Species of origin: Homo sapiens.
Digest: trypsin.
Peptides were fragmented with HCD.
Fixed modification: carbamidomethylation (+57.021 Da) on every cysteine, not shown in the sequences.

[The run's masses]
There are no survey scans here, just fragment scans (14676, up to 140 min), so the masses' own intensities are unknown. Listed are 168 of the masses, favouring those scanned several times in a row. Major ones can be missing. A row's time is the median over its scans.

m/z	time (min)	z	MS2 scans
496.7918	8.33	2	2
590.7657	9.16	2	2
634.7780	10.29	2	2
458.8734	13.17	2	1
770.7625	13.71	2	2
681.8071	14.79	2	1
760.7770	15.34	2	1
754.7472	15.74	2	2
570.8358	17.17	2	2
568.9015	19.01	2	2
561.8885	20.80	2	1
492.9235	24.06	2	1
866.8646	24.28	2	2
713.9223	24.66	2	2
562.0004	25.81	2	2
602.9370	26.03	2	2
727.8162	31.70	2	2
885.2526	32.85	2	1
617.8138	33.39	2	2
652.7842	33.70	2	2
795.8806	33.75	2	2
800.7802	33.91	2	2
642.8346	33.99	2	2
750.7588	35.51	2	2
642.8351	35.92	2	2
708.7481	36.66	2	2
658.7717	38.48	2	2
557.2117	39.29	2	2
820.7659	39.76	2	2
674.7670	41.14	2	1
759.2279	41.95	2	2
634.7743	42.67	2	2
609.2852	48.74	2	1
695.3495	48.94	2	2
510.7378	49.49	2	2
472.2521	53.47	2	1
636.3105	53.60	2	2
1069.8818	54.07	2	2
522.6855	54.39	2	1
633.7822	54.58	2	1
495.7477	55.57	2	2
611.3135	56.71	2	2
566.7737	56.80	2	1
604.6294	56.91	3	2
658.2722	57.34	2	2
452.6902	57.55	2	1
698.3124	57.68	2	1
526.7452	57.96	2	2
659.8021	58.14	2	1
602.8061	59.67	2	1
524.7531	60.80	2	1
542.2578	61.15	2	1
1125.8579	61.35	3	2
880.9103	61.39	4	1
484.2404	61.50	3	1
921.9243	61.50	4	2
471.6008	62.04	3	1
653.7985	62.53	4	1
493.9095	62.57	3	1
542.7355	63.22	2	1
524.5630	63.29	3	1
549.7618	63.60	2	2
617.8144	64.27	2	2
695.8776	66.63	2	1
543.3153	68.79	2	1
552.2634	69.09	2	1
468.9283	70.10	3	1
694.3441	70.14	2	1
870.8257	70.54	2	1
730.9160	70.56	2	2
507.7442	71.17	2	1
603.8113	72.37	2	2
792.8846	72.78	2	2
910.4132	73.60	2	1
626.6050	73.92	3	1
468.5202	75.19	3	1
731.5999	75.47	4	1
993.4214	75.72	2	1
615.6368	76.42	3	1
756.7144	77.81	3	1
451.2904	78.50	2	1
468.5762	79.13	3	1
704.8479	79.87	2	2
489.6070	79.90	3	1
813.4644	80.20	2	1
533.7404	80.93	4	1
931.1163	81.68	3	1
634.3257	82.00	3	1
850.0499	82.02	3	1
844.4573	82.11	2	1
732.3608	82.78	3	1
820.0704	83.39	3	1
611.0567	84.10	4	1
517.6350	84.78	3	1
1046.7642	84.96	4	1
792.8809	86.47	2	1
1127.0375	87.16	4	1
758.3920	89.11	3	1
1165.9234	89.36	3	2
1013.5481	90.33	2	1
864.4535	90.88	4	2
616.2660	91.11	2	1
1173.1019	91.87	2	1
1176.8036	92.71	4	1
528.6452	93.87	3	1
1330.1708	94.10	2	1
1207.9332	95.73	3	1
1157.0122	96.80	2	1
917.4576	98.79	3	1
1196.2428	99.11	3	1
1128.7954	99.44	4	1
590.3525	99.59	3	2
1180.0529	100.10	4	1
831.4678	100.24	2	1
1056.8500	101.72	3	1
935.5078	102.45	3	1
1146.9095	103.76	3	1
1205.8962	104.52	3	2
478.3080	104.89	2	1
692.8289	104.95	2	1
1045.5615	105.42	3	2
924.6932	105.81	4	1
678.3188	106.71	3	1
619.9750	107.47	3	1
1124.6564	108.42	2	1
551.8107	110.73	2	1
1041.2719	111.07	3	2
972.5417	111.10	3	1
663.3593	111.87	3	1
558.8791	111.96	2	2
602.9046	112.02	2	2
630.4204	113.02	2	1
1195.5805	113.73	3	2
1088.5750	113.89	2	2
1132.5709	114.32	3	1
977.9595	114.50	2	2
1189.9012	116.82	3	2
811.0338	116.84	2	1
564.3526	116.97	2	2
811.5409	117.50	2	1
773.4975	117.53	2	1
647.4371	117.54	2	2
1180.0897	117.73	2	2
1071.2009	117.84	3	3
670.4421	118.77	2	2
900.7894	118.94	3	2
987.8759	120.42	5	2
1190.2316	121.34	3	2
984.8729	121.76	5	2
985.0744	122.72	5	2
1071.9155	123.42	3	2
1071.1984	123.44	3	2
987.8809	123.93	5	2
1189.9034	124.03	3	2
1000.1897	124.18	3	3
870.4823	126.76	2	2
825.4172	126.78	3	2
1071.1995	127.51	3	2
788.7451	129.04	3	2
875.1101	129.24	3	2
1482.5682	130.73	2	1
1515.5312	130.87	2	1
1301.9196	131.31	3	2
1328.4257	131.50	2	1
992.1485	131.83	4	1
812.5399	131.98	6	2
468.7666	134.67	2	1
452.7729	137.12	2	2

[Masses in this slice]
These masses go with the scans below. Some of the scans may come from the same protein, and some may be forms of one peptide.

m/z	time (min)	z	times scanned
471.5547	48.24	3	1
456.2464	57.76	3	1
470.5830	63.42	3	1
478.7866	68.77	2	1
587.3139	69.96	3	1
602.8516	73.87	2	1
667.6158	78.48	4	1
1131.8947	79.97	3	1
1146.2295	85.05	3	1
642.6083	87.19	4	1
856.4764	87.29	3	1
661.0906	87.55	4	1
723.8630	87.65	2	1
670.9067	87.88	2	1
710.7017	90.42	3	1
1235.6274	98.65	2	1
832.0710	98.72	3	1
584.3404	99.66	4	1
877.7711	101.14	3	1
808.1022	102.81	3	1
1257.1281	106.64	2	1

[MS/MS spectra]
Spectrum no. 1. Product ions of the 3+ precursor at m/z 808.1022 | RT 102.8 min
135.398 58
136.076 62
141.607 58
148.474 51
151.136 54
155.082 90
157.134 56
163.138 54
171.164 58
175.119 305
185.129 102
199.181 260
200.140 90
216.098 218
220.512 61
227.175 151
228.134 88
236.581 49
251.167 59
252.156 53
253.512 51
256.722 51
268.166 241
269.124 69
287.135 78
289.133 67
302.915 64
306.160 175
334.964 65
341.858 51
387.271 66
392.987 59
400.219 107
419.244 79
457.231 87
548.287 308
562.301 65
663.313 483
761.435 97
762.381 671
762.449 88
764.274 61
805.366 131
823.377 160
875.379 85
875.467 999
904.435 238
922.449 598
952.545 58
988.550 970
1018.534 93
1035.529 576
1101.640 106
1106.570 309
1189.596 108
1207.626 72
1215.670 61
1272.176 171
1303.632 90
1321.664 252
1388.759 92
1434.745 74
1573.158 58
ID: [Gln->pyro-Glu]-QLLHSCTVIATNILLVDEIMR
Posterior probability: 99%
Source protein: T-complex protein 1 subunit zeta (CCT6A, P40227) (or a close relative)
Ions assigned: 175.12 = y1+ | 306.16 = y2+ | 419.24 = y3+ | 548.29 = y4+ | 663.31 = y5+ | 762.38 = y6+ | 875.47 = y7+ | 988.55 = y8+ | 1101.64 = y9+ | 1215.67 = y10+ | 562.30 = b5+ | 823.38 = b7+ | 922.45 = b8+ | 1035.53 = b9+ | 1106.57 = b10+ | 1207.63 = b11+ | 1321.66 = b12+ | 1434.75 = b13+ | 289.13 = y2-NH3+ | 805.37 = b7-H2O+ | 904.44 = b8-H2O+ | 1189.60 = b11-H2O+ | 157.13 = IA-CO internal | 185.13 = IA internal | 199.18 = LL-CO internal | 200.14 = NI-CO internal | 216.10 = TN internal | 227.18 = LL internal | 228.13 = NI internal | 269.12 = ATN-H2O internal | 287.14 = ATN internal | 400.22 = IATN internal | 457.23 = LVDE internal

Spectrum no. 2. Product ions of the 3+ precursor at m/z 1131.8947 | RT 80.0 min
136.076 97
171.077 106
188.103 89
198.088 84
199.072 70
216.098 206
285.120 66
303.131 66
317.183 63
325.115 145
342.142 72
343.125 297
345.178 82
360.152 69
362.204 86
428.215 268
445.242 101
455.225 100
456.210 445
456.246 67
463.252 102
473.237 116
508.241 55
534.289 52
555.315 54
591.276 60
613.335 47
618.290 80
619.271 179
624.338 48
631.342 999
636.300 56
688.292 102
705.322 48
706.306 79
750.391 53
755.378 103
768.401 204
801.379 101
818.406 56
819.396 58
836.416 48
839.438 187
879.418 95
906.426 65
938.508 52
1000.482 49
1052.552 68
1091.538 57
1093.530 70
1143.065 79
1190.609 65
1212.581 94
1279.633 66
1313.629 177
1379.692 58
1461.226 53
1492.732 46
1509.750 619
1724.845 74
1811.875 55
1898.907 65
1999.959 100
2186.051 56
ID: QSSGLYSLSSVVSVTSSSQPVTCNVAHPATNTK
Posterior probability: 99%
Ions assigned: 362.20 = y3+ | 463.25 = y4+ | 534.29 = y5+ | 631.34 = y6+ | 768.40 = y7+ | 839.44 = y8+ | 938.51 = y9+ | 1052.55 = y10+ | 1212.58 = y11+ | 1313.63 = y12+ | 1509.75 = y14+ | 755.38 = y14++ | 1724.85 = y16+ | 1811.88 = y17+ | 1898.91 = y18+ | 1999.96 = y19+ | 1000.48 = y19++ | 2186.05 = y21+ | 1093.53 = y21++ | 1143.07 = y22++ | 1279.63 = y25++ | 1379.69 = y27++ | 1461.23 = y28++ | 216.10 = b2+ | 303.13 = b3+ | 360.15 = b4+ | 473.24 = b5+ | 636.30 = b6+ | 836.42 = b8+ | 345.18 = y3-NH3+ | 445.24 = y4-H2O+ | 613.34 = y6-H2O+ | 750.39 = y7-H2O+ | 1492.73 = y14-NH3+ | 198.09 = b2-H2O+ | 199.07 = b2-NH3+ | 285.12 = b3-H2O+ | 342.14 = b4-H2O+ | 343.13 = b4-NH3+ | 455.23 = b5-H2O+ | 456.21 = b5-NH3+ | 618.29 = b6-H2O+ | 619.27 = b6-NH3+ | 705.32 = b7-H2O+ | 706.31 = b7-NH3+ | 818.41 = b8-H2O+ | 1091.54 = b11-H2O+ | 1190.61 = b12-H2O+ | 188.10 = a2+ | 136.08 = Imm-Y

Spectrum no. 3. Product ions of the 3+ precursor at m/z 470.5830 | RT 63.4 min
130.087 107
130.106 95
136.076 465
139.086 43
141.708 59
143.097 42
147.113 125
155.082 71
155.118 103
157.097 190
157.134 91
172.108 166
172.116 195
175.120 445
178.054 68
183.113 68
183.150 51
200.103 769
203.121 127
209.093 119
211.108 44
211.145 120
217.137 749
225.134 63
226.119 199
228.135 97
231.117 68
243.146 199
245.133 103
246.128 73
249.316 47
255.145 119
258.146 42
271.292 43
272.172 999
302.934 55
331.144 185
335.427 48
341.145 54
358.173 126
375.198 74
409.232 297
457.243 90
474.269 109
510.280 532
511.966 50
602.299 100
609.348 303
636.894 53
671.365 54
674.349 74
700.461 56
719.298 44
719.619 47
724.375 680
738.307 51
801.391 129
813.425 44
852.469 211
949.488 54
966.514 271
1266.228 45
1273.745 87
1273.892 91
ID: [Carbamyl]-GVMINKDVTHPR
Posterior probability: 85%
Source protein: T-complex protein 1 subunit gamma (CCT3, P49368)
Ions assigned: 175.12 = y1+ | 272.17 = y2+ | 409.23 = y3+ | 510.28 = y4+ | 609.35 = y5+ | 724.38 = y6+ | 852.47 = y7+ | 966.51 = y8+ | 200.10 = b2+ | 331.14 = b3+ | 801.39 = b7+ | 255.15 = y2-NH3+ | 949.49 = y8-NH3+ | 172.11 = a2+ | 203.12 = VM-CO internal | 217.14 = MI-CO internal | 228.14 = IN internal | 231.12 = VM internal | 243.15 = NK internal | 245.13 = MI internal | 358.17 = NKD internal | 457.24 = NKDV internal

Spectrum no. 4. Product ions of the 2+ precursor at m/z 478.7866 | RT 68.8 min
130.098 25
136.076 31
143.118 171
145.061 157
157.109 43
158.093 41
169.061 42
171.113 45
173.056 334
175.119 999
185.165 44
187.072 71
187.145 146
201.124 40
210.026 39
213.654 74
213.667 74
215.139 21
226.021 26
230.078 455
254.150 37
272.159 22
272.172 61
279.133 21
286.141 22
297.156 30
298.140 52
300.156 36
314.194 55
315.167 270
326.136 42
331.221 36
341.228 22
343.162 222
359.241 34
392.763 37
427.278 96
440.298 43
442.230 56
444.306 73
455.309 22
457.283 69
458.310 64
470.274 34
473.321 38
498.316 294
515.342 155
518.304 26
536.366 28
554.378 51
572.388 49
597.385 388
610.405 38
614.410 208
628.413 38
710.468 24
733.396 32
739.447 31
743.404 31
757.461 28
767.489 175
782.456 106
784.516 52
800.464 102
ID: [Carbamyl]-EGIVALRR
Posterior probability: 90%
Source protein: T-complex protein 1 subunit zeta (CCT6A, P40227)
Ions assigned: 175.12 = y1+ | 331.22 = y2+ | 444.31 = y3+ | 515.34 = y4+ | 614.41 = y5+ | 784.52 = y7+ | 392.76 = y7++ | 173.06 = b1+ | 230.08 = b2+ | 343.16 = b3+ | 442.23 = b4+ | 782.46 = b7+ | 157.11 = y1-H2O+ | 158.09 = y1-NH3+ | 314.19 = y2-NH3+ | 427.28 = y3-NH3+ | 498.32 = y4-NH3+ | 597.39 = y5-NH3+ | 710.47 = y6-NH3+ | 767.49 = y7-NH3+ | 145.06 = a1+ | 315.17 = a3+ | 470.27 = precursor-NH3++ | 143.12 = GI-CO internal | 171.11 = GI internal | 341.23 = ALR internal | 440.30 = VALR internal

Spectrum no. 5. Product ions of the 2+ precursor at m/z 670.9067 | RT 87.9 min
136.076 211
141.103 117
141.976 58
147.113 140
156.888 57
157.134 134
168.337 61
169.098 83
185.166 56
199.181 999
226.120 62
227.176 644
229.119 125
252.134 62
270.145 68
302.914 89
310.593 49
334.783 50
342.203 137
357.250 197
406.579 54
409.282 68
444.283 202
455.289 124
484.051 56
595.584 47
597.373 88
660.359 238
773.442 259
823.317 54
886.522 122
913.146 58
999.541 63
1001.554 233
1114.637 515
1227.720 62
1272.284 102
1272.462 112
ID: IILDLISESPIK
Posterior probability: 99%
Source protein: Heterogeneous nuclear ribonucleoprotein K (HNRNPK, P61978)
Ions assigned: 147.11 = y1+ | 357.25 = y3+ | 444.28 = y4+ | 660.36 = y6+ | 773.44 = y7+ | 886.52 = y8+ | 1001.55 = y9+ | 1114.64 = y10+ | 1227.72 = y11+ | 227.18 = b2+ | 455.29 = b4+ | 199.18 = a2+ | 229.12 = LD internal | 342.20 = ILD internal

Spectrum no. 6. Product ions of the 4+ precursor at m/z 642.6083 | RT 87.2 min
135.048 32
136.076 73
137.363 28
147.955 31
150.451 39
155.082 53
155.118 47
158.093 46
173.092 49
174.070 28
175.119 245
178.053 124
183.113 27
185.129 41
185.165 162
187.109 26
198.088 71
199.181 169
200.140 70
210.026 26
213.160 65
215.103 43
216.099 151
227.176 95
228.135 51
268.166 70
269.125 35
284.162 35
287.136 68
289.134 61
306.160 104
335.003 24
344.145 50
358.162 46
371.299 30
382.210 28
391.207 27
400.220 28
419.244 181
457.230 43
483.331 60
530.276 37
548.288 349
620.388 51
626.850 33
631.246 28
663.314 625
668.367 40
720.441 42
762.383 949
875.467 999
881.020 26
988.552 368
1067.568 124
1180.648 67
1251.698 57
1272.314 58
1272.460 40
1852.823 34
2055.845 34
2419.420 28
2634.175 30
Against scan 1, the neutral mass is about 145.12 Da heavier. Recurring here: scan 1's y1+, y2+, y3+, y4+, y5+, y6+, y7+ and y8+. Moved by the same mass: that scan's b8+ to 1067.57 (b9+ here), b9+ to 1180.65 (b10+ here), b10+ to 1251.70 (b11+ here).
ID: KQLLHSCTVIATNILLVDEIMR
Posterior probability: 99%
Source protein: T-complex protein 1 subunit zeta (CCT6A, P40227) (or a close relative)
Ions assigned: 175.12 = y1+ | 306.16 = y2+ | 419.24 = y3+ | 548.29 = y4+ | 663.31 = y5+ | 762.38 = y6+ | 875.47 = y7+ | 988.55 = y8+ | 483.33 = b4+ | 620.39 = b5+ | 1067.57 = b9+ | 1180.65 = b10+ | 1251.70 = b11+ | 158.09 = y1-NH3+ | 289.13 = y2-NH3+ | 530.28 = y4-H2O+ | 155.08 = AT-H2O internal | 173.09 = AT internal | 185.13 = IA internal | 185.17 = VI-CO internal | 187.11 = VD-CO internal | 198.09 = TN-H2O internal | 199.18 = LL-CO internal | 200.14 = NI-CO internal | 213.16 = VI internal | 215.10 = VD internal | 216.10 = TN internal | 227.18 = LL internal | 228.14 = NI internal | 269.13 = ATN-H2O internal | 287.14 = ATN internal | 344.15 = VDE internal | 358.16 = DEI internal | 400.22 = IATN internal | 457.23 = LVDE internal

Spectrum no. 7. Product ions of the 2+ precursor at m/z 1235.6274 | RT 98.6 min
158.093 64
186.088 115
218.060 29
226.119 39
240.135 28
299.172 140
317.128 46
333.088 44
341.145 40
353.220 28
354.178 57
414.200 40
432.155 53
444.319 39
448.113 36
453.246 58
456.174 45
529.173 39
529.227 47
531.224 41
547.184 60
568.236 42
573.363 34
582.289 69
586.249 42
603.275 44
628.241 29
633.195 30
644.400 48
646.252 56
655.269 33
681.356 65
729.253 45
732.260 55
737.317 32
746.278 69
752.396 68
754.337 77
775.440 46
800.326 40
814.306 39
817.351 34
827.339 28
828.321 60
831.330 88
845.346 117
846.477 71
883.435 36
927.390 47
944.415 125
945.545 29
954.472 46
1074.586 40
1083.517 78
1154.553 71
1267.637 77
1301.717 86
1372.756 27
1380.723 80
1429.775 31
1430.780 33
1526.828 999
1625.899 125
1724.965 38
ID: NAIDDGCVVPGAGAVEVAMAEALIK
Posterior probability: 99%
Source protein: T-complex protein 1 subunit zeta (CCT6A, P40227)
Ions assigned: 444.32 = y4+ | 573.36 = y5+ | 644.40 = y6+ | 775.44 = y7+ | 846.48 = y8+ | 945.55 = y9+ | 1074.59 = y10+ | 1301.72 = y13+ | 1372.76 = y14+ | 1429.78 = y15+ | 1526.83 = y16+ | 1625.90 = y17+ | 1724.97 = y18+ | 186.09 = b2+ | 299.17 = b3+ | 414.20 = b4+ | 529.23 = b5+ | 586.25 = b6+ | 746.28 = b7+ | 845.35 = b8+ | 944.42 = b9+ | 568.24 = b6-H2O+ | 729.25 = b7-NH3+ | 827.34 = b8-H2O+ | 828.32 = b8-NH3+ | 927.39 = b9-NH3+ | 158.09 = a2+ | 817.35 = a8+ | 218.06 = GC internal | 226.12 = PGA internal | 317.13 = GCV internal | 333.09 = DGC internal | 353.22 = VVPG internal | 354.18 = PGAGA internal | 432.16 = DGCV internal | 448.11 = DDGC internal | 453.25 = PGAGAV internal | 1430.78 = y15+ isotope

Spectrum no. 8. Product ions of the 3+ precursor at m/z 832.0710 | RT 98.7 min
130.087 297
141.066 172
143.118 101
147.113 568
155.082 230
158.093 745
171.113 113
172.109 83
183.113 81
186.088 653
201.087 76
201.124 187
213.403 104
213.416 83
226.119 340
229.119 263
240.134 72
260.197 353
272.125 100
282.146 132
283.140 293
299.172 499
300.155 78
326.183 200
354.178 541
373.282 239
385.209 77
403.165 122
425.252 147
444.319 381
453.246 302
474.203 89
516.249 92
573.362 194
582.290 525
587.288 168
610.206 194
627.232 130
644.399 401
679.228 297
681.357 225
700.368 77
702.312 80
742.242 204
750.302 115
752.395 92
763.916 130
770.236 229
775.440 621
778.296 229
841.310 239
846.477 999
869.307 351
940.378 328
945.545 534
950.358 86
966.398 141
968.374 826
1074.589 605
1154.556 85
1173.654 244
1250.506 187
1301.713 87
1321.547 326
Compared with scan 7, this peptide measures about 23.95 Da heavier. Recurring here: that scan's y4+, y5+, y6+, y7+, y8+, y9+, y10+ and y13+. Moved by the same mass: that scan's b6+ to 610.21, b7+ to 770.24, b8+ to 869.31, b9+ to 968.37.
ID: NAIDDGCVVPGAGAVEVAMAEALIK with an aluminium ion in place of three protons (+23.958 Da); the site is not settled
Posterior probability: 90%
Source protein: T-complex protein 1 subunit zeta (CCT6A, P40227)
Ions assigned: 147.11 = y1+ | 260.20 = y2+ | 373.28 = y3+ | 444.32 = y4+ | 573.36 = y5+ | 644.40 = y6+ | 775.44 = y7+ | 846.48 = y8+ | 945.55 = y9+ | 1074.59 = y10+ | 1173.65 = y11+ | 1301.71 = y13+ | 763.92 = y16++ | 186.09 = b2+ | 299.17 = b3+ | 610.21 = b6+ | 770.24 = b7+ | 869.31 = b8+ | 968.37 = b9+ | 1250.51 = b13+ | 1321.55 = b14+ | 130.09 = y1-NH3+ | 282.15 = b3-NH3+ | 950.36 = b9-H2O+ | 158.09 = a2+ | 742.24 = a7+ | 841.31 = a8+ | 940.38 = a9+ | 143.12 = AV-CO internal | 155.08 = PG internal | 171.11 = AV internal | 201.09 = AE internal | 201.12 = ID-CO internal | 226.12 = PGA internal | 229.12 = ID internal | 272.13 = AEA internal | 283.14 = PGAG internal | 300.16 = AID internal | 354.18 = PGAGA internal | 385.21 = AEAL internal | 403.17 = AMAE internal | 453.25 = PGAGAV internal

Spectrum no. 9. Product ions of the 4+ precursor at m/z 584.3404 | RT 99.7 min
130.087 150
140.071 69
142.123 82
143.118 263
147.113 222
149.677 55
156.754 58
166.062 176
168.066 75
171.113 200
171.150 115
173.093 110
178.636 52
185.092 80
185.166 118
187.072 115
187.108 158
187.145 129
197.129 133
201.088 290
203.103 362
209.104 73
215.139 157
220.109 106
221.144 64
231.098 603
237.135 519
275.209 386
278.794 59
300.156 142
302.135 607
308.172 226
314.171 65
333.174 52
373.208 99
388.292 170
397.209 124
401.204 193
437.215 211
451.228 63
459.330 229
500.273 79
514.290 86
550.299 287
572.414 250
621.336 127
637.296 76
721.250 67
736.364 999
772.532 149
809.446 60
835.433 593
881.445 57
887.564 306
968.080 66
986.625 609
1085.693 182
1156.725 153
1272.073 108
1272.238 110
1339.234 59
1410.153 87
ID: VHAELADVLTEAVVDSILAIKK
Posterior probability: 99%
Source protein: T-complex protein 1 subunit zeta (CCT6A, P40227)
Ions assigned: 147.11 = y1+ | 275.21 = y2+ | 388.29 = y3+ | 459.33 = y4+ | 572.41 = y5+ | 772.53 = y7+ | 887.56 = y8+ | 986.63 = y9+ | 1085.69 = y10+ | 1156.73 = y11+ | 237.14 = b2+ | 308.17 = b3+ | 437.22 = b4+ | 550.30 = b5+ | 621.34 = b6+ | 736.36 = b7+ | 835.43 = b8+ | 130.09 = y1-NH3+ | 143.12 = AV-CO internal | 171.11 = AV internal | 173.09 = AE-CO internal | 187.07 = AD internal | 187.15 = LT-CO internal | 197.13 = LT-H2O internal | 201.09 = AE internal | 203.10 = TE-CO internal | 209.10 = HA internal | 215.14 = LT internal | 231.10 = TE internal | 300.16 = LAD internal | 302.14 = TEA internal | 314.17 = AEL internal | 401.20 = TEAV internal | 451.23 = HAEL internal

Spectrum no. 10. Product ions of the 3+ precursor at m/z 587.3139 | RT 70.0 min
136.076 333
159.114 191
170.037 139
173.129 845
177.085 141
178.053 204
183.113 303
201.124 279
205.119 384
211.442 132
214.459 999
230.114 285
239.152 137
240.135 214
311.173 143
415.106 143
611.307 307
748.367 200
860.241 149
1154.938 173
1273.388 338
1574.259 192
ID: VTQKLEEALHKYDSV
Posterior probability: 90%
Source protein: Isoform 2 of Sorting nexin-18 (SNX18, Q96RF0-2)
Ions assigned: 205.12 = y2+ | 611.31 = y5+ | 748.37 = y6+ | 201.12 = b2+ | 183.11 = b2-H2O+ | 311.17 = b3-H2O+ | 173.13 = a2+ | 230.11 = TQ internal | 136.08 = Imm-Y

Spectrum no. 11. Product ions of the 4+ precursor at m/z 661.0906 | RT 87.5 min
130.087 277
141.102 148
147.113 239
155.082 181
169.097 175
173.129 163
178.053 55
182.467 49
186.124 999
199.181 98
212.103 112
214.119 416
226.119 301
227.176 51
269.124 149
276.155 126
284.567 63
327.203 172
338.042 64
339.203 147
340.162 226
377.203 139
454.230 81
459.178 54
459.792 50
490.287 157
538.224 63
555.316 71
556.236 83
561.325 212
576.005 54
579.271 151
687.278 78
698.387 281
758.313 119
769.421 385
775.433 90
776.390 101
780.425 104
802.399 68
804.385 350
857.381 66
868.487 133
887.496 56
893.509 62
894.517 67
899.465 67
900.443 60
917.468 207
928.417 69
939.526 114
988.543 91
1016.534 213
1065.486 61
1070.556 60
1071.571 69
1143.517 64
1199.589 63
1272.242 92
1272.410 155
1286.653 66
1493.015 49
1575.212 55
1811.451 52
ID: NVLLDPQLVPGGGASEMAVAHALTEK plus an aluminium ion in place of three protons (+23.958 Da), site not determined
Posterior probability: 90%
Source protein: T-complex protein 1 subunit gamma (CCT3, P49368)
Ions assigned: 147.11 = y1+ | 276.16 = y2+ | 377.20 = y3+ | 490.29 = y4+ | 561.33 = y5+ | 698.39 = y6+ | 769.42 = y7+ | 868.49 = y8+ | 939.53 = y9+ | 1070.56 = y10+ | 1286.65 = y12+ | 214.12 = b2+ | 327.20 = b3+ | 579.27 = b5+ | 804.39 = b7+ | 917.47 = b8+ | 1016.53 = b9+ | 130.09 = y1-NH3+ | 899.47 = b8-H2O+ | 900.44 = b8-NH3+ | 186.12 = a2+ | 776.39 = a7+ | 988.54 = a9+ | 155.08 = PG internal | 199.18 = LL-CO internal | 212.10 = PGG internal | 226.12 = PQ internal | 227.18 = LL internal | 269.12 = PGGG internal | 339.20 = PQL internal | 340.16 = PGGGA internal

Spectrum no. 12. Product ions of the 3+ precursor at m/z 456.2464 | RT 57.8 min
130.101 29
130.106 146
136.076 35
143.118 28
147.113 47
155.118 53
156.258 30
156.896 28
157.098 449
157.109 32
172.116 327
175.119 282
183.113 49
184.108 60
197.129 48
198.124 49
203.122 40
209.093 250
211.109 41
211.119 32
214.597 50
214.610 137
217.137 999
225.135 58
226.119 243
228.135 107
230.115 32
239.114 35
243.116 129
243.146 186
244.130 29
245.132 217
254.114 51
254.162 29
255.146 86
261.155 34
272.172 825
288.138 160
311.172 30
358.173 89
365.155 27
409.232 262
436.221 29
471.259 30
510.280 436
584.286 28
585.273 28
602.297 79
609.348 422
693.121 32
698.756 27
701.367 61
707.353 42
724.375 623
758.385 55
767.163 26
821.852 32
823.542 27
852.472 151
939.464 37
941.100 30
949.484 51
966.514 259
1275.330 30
Compared with scan 3, the neutral mass is about 43.01 Da lighter. Shared peaks include scan 3's y1+, y2+, y3+, y4+, y5+, y6+, y7+ and y8+. Shifted by that mass: scan 3's b2+ to 157.10, b3+ to 288.14, b7+ to 758.39.
ID: GVMINKDVTHPR
Posterior probability: 99%
Source protein: T-complex protein 1 subunit gamma (CCT3, P49368)
Ions assigned: 175.12 = y1+ | 272.17 = y2+ | 409.23 = y3+ | 510.28 = y4+ | 609.35 = y5+ | 724.38 = y6+ | 852.47 = y7+ | 966.51 = y8+ | 157.10 = b2+ | 288.14 = b3+ | 758.39 = b7+ | 157.11 = y1-H2O+ | 254.16 = y2-H2O+ | 255.15 = y2-NH3+ | 707.35 = y6-NH3+ | 949.48 = y8-NH3+ | 211.12 = TH-CO internal | 217.14 = MI-CO internal | 228.14 = IN internal | 239.11 = TH internal | 243.15 = NK internal | 244.13 = KD internal | 245.13 = MI internal | 358.17 = NKD internal | 471.26 = INKD internal

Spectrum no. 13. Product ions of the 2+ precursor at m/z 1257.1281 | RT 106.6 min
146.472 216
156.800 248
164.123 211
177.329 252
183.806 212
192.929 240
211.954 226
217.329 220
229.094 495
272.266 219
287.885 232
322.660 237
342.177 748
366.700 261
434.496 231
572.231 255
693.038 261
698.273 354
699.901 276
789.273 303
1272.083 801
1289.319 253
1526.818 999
ID: [Carbamyl]-NAIDDGCVVPGAGAVEVAMAEALIK
Posterior probability: 40%
Source protein: T-complex protein 1 subunit zeta (CCT6A, P40227), if the peptide is right
Ions assigned: 1526.82 = y16+ | 229.09 = b2+ | 342.18 = b3+ | 572.23 = b5+ | 789.27 = b7+

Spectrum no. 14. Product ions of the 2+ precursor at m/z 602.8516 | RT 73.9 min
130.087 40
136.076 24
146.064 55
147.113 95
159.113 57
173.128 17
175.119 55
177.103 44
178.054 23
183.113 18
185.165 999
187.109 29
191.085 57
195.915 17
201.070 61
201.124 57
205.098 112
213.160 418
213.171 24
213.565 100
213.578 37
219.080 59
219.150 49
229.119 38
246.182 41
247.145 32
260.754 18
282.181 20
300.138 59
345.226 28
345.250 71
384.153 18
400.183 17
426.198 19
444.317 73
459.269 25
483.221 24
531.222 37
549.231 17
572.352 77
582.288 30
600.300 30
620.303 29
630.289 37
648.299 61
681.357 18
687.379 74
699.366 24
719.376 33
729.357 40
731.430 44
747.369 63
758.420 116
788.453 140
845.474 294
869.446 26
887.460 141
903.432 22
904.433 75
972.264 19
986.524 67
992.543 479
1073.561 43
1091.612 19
ID: IVFGGGTEVVVK
Posterior probability: 99%
Ions assigned: 147.11 = y1+ | 246.18 = y2+ | 345.25 = y3+ | 444.32 = y4+ | 731.43 = y7+ | 788.45 = y8+ | 845.47 = y9+ | 992.54 = y10+ | 1091.61 = y11+ | 213.16 = b2+ | 130.09 = y1-NH3+ | 185.17 = a2+ | 177.10 = FG-CO internal | 201.12 = EV-CO internal | 205.10 = FG internal | 219.15 = VF-CO internal | 229.12 = EV internal | 247.15 = VF internal

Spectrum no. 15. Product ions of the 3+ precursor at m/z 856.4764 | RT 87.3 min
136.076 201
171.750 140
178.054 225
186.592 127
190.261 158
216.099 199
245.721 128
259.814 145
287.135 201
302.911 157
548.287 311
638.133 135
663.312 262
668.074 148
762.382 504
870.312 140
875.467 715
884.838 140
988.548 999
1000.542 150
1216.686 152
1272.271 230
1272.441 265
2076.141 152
Same neutral mass as scan 6, in a different charge state and at about the same time. Recurring here: scan 6's y4+, y5+, y6+, y7+ and y8+.
ID: KQLLHSCTVIATNILLVDEIMR
Posterior probability: 60%
Source protein: T-complex protein 1 subunit zeta (CCT6A, P40227) (or a close relative), if the peptide is right
Ions assigned: 548.29 = y4+ | 663.31 = y5+ | 762.38 = y6+ | 875.47 = y7+ | 988.55 = y8+ | 216.10 = TN internal | 287.14 = ATN internal

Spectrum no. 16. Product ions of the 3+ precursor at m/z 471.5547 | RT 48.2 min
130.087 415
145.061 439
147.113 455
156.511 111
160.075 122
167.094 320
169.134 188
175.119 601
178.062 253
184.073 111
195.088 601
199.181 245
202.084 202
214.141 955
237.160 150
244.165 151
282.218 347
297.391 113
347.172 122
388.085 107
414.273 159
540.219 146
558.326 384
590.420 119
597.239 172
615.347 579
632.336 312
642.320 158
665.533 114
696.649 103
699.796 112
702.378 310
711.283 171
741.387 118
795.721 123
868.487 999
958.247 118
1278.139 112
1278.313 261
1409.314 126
ID: GHSGGSGGGGSGSGPGIK
Posterior probability: 90%
Source protein: Fibronectin type III domain-containing protein 3B (FNDC3B, Q53EP0)
Ions assigned: 147.11 = y1+ | 414.27 = y4+ | 558.33 = y6+ | 615.35 = y7+ | 702.38 = y8+ | 195.09 = b2+ | 540.22 = b7+ | 597.24 = b8+ | 711.28 = b10+ | 130.09 = y1-NH3+ | 741.39 = y9-H2O+ | 167.09 = a2+ | 184.07 = SGG-H2O internal | 202.08 = SGG internal

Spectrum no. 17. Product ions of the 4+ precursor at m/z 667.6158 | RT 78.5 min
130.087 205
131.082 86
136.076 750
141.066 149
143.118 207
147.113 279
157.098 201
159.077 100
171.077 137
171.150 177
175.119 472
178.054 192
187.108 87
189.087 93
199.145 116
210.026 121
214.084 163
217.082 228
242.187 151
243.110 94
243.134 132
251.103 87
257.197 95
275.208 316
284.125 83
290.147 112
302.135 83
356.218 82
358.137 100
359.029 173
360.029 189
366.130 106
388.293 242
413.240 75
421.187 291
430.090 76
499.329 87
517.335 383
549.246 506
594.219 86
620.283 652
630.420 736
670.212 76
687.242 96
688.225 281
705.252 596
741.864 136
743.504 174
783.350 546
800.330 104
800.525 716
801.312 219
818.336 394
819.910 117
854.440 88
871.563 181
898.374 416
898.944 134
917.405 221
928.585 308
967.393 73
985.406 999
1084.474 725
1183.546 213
ID: [Carbamyl]-IVSRPEELREDDVGTGAGLLEIKK
Posterior probability: 90%
Source protein: T-complex protein 1 subunit gamma (CCT3, P49368)
Ions assigned: 147.11 = y1+ | 275.21 = y2+ | 388.29 = y3+ | 517.34 = y4+ | 630.42 = y5+ | 743.50 = y6+ | 800.53 = y7+ | 871.56 = y8+ | 928.59 = y9+ | 157.10 = b1+ | 854.44 = b7+ | 741.86 = b12++ | 819.91 = b14++ | 898.94 = b16++ | 130.09 = y1-NH3+ | 257.20 = y2-H2O+ | 499.33 = y4-H2O+ | 356.22 = LLE internal | 413.24 = GLLE internal

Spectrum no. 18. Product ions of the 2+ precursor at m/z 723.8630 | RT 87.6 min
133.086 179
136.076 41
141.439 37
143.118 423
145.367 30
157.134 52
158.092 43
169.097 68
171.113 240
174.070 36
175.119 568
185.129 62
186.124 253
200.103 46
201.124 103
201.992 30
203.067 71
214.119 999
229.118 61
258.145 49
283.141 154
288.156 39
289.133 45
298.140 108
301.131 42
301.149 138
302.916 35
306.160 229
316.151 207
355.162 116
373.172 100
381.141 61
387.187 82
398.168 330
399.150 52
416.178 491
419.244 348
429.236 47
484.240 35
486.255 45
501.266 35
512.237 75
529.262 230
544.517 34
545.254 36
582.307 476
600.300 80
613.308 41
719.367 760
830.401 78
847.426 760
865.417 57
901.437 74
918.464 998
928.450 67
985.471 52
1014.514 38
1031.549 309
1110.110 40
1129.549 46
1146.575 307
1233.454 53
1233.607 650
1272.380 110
ID: [Carbamyl]-GISDLAQHYLMR
Posterior probability: 85%
Source protein: T-complex protein 1 subunit gamma (CCT3, P49368)
Ions assigned: 175.12 = y1+ | 306.16 = y2+ | 419.24 = y3+ | 582.31 = y4+ | 719.37 = y5+ | 847.43 = y6+ | 918.46 = y7+ | 1031.55 = y8+ | 1146.58 = y9+ | 1233.61 = y10+ | 214.12 = b2+ | 301.15 = b3+ | 416.18 = b4+ | 529.26 = b5+ | 600.30 = b6+ | 865.42 = b8+ | 158.09 = y1-NH3+ | 289.13 = y2-NH3+ | 830.40 = y6-NH3+ | 901.44 = y7-NH3+ | 1014.51 = y8-NH3+ | 1129.55 = y9-NH3+ | 283.14 = b3-H2O+ | 398.17 = b4-H2O+ | 186.12 = a2+ | 501.27 = a5+ | 157.13 = LA-CO internal | 185.13 = LA internal | 200.10 = AQ internal | 201.12 = IS internal | 203.07 = SD internal | 229.12 = DL internal | 298.14 = ISD-H2O internal | 301.13 = HY internal | 316.15 = ISD internal | 387.19 = SDLA internal | 429.24 = ISDL internal | 545.25 = HYLM internal | 136.08 = Imm-Y

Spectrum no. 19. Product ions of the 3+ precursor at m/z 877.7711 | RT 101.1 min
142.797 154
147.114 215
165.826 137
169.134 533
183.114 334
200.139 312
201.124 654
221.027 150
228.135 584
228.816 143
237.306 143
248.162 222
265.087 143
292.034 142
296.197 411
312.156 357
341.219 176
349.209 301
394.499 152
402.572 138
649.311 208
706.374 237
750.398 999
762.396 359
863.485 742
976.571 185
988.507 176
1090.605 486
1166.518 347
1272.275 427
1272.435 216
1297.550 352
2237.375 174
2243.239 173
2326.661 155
ID: ISIPVDISDSDMMLNIINSSITTK and an aluminium ion in place of three protons (+23.958 Da), position not fixed by the fragments
Posterior probability: 90%
Source protein: T-complex protein 1 subunit gamma (CCT3, P49368)
Ions assigned: 147.11 = y1+ | 248.16 = y2+ | 349.21 = y3+ | 750.40 = y7+ | 863.49 = y8+ | 976.57 = y9+ | 1090.61 = y10+ | 201.12 = b2+ | 649.31 = b6+ | 762.40 = b7+ | 1166.52 = b11+ | 1297.55 = b12+ | 183.11 = b2-H2O+ | 296.20 = b3-H2O+ | 200.14 = LN-CO internal | 228.14 = LN internal | 341.22 = LNI internal

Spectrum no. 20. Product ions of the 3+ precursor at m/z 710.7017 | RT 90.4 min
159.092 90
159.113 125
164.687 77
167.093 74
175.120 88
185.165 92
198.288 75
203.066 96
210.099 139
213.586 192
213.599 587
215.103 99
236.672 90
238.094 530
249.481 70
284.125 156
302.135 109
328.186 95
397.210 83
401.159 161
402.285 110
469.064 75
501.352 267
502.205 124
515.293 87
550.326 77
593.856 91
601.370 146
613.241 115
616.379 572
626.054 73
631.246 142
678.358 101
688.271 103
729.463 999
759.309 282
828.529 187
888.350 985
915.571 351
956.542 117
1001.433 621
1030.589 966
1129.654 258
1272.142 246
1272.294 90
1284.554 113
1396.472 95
ID: [Carbamyl]-GHYTEGAELVDSVLDVVRK
Posterior probability: 90%
Source protein: Tubulin beta chain (TUBB, P07437) (or a close relative)
Ions assigned: 402.29 = y3+ | 501.35 = y4+ | 616.38 = y5+ | 729.46 = y6+ | 828.53 = y7+ | 915.57 = y8+ | 1030.59 = y9+ | 1129.65 = y10+ | 238.09 = b2+ | 401.16 = b3+ | 502.21 = b4+ | 631.25 = b5+ | 688.27 = b6+ | 759.31 = b7+ | 888.35 = b8+ | 1001.43 = b9+ | 613.24 = b5-H2O+ | 1284.55 = b12-H2O+ | 210.10 = a2+ | 203.07 = DS internal | 215.10 = VD internal | 284.13 = VDS-H2O internal | 302.14 = VDS internal | 328.19 = LVD internal

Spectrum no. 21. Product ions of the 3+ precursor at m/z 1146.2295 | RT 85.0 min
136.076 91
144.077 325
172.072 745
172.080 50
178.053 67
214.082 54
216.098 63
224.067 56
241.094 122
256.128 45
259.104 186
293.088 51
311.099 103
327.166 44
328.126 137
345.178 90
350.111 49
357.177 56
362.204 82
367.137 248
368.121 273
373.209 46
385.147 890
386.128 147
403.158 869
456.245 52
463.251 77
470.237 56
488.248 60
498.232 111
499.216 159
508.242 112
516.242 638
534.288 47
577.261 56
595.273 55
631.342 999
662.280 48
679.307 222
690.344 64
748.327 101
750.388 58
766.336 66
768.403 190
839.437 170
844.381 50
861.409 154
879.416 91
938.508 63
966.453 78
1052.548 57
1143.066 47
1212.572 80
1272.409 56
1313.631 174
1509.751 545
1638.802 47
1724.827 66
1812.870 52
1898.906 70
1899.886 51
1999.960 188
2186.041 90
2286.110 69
Against scan 2, the neutral mass is about 43.00 Da heavier. Shared peaks include scan 2's y11+, y12+, y14+, y16+, y18+, y19+, y21+ and y22++. Shifted by that mass: that scan's b2+ to 259.10, b4+ to 403.16, b5+ to 516.24, b6+ to 679.31, b8+ to 879.42.
ID: [Carbamyl]-QSSGLYSLSSVVSVTSSSQPVTCNVAHPATNTK
Posterior probability: 90%
Ions assigned: 362.20 = y3+ | 463.25 = y4+ | 534.29 = y5+ | 631.34 = y6+ | 768.40 = y7+ | 839.44 = y8+ | 938.51 = y9+ | 1052.55 = y10+ | 1212.57 = y11+ | 1313.63 = y12+ | 1509.75 = y14+ | 1724.83 = y16+ | 1898.91 = y18+ | 1999.96 = y19+ | 2186.04 = y21+ | 1143.07 = y22++ | 172.07 = b1+ | 259.10 = b2+ | 403.16 = b4+ | 516.24 = b5+ | 679.31 = b6+ | 766.34 = b7+ | 879.42 = b8+ | 966.45 = b9+ | 345.18 = y3-NH3+ | 750.39 = y7-H2O+ | 241.09 = b2-H2O+ | 328.13 = b3-H2O+ | 385.15 = b4-H2O+ | 386.13 = b4-NH3+ | 498.23 = b5-H2O+ | 499.22 = b5-NH3+ | 662.28 = b6-NH3+ | 748.33 = b7-H2O+ | 861.41 = b8-H2O+ | 144.08 = a1+ | 488.25 = a5+ | 216.10 = SQ internal | 373.21 = SSVV internal | 136.08 = Imm-Y

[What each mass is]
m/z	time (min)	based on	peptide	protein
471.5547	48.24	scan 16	GHSGGSGGGGSGSGPGIK	FNDC3B
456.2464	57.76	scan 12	GVMINKDVTHPR	CCT3
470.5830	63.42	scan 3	[Carbamyl]-GVMINKDVTHPR	CCT3
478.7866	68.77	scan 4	[Carbamyl]-EGIVALRR	CCT6A
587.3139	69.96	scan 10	VTQKLEEALHKYDSV	SNX18
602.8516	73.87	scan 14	IVFGGGTEVVVK	-
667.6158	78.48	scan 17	[Carbamyl]-IVSRPEELREDDVGTGAGLLEIKK	CCT3
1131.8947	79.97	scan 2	QSSGLYSLSSVVSVTSSSQPVTCNVAHPATNTK	-
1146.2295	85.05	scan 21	[Carbamyl]-QSSGLYSLSSVVSVTSSSQPVTCNVAHPATNTK	-
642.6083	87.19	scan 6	KQLLHSCTVIATNILLVDEIMR	CCT6A (or a close relative)
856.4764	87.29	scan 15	KQLLHSCTVIATNILLVDEIMR (uncertain)	CCT6A (or a close relative), if the peptide is right
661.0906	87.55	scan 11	NVLLDPQLVPGGGASEMAVAHALTEK plus an aluminium ion in place of three protons (+23.958 Da), site not determined	CCT3
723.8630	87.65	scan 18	[Carbamyl]-GISDLAQHYLMR	CCT3
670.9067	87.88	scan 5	IILDLISESPIK	HNRNPK
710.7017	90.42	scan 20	[Carbamyl]-GHYTEGAELVDSVLDVVRK	TUBB (or a close relative)
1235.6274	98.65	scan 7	NAIDDGCVVPGAGAVEVAMAEALIK	CCT6A
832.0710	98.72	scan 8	NAIDDGCVVPGAGAVEVAMAEALIK and an aluminium ion in place of three protons (+23.958 Da), position not fixed by the fragments	CCT6A
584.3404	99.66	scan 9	VHAELADVLTEAVVDSILAIKK	CCT6A
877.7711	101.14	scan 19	ISIPVDISDSDMMLNIINSSITTK, carrying an aluminium ion in place of three protons (+23.958 Da) at an undetermined site	CCT3
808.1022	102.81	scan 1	[Gln->pyro-Glu]-QLLHSCTVIATNILLVDEIMR	CCT6A (or a close relative)
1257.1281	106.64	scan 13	[Carbamyl]-NAIDDGCVVPGAGAVEVAMAEALIK (only a guess)	CCT6A, if the peptide is right

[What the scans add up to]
- Scans 1, 4, 6, 7, 8 and 9: 5 peptides of T-complex protein 1 subunit zeta (CCT6A, P40227). These scans cover residues 160-181, 308-315, 400-424 and 502-523 of its 531 residues. 2 of the peptides could also come from a close relative. Scans 13 and 15 may belong here too.
- Scans 3, 11, 12, 17, 18 and 19: 5 peptides of T-complex protein 1 subunit gamma (CCT3, P49368). These scans cover residues 140-163, 217-228, 295-306, 331-354 and 400-425 of its 545 residues.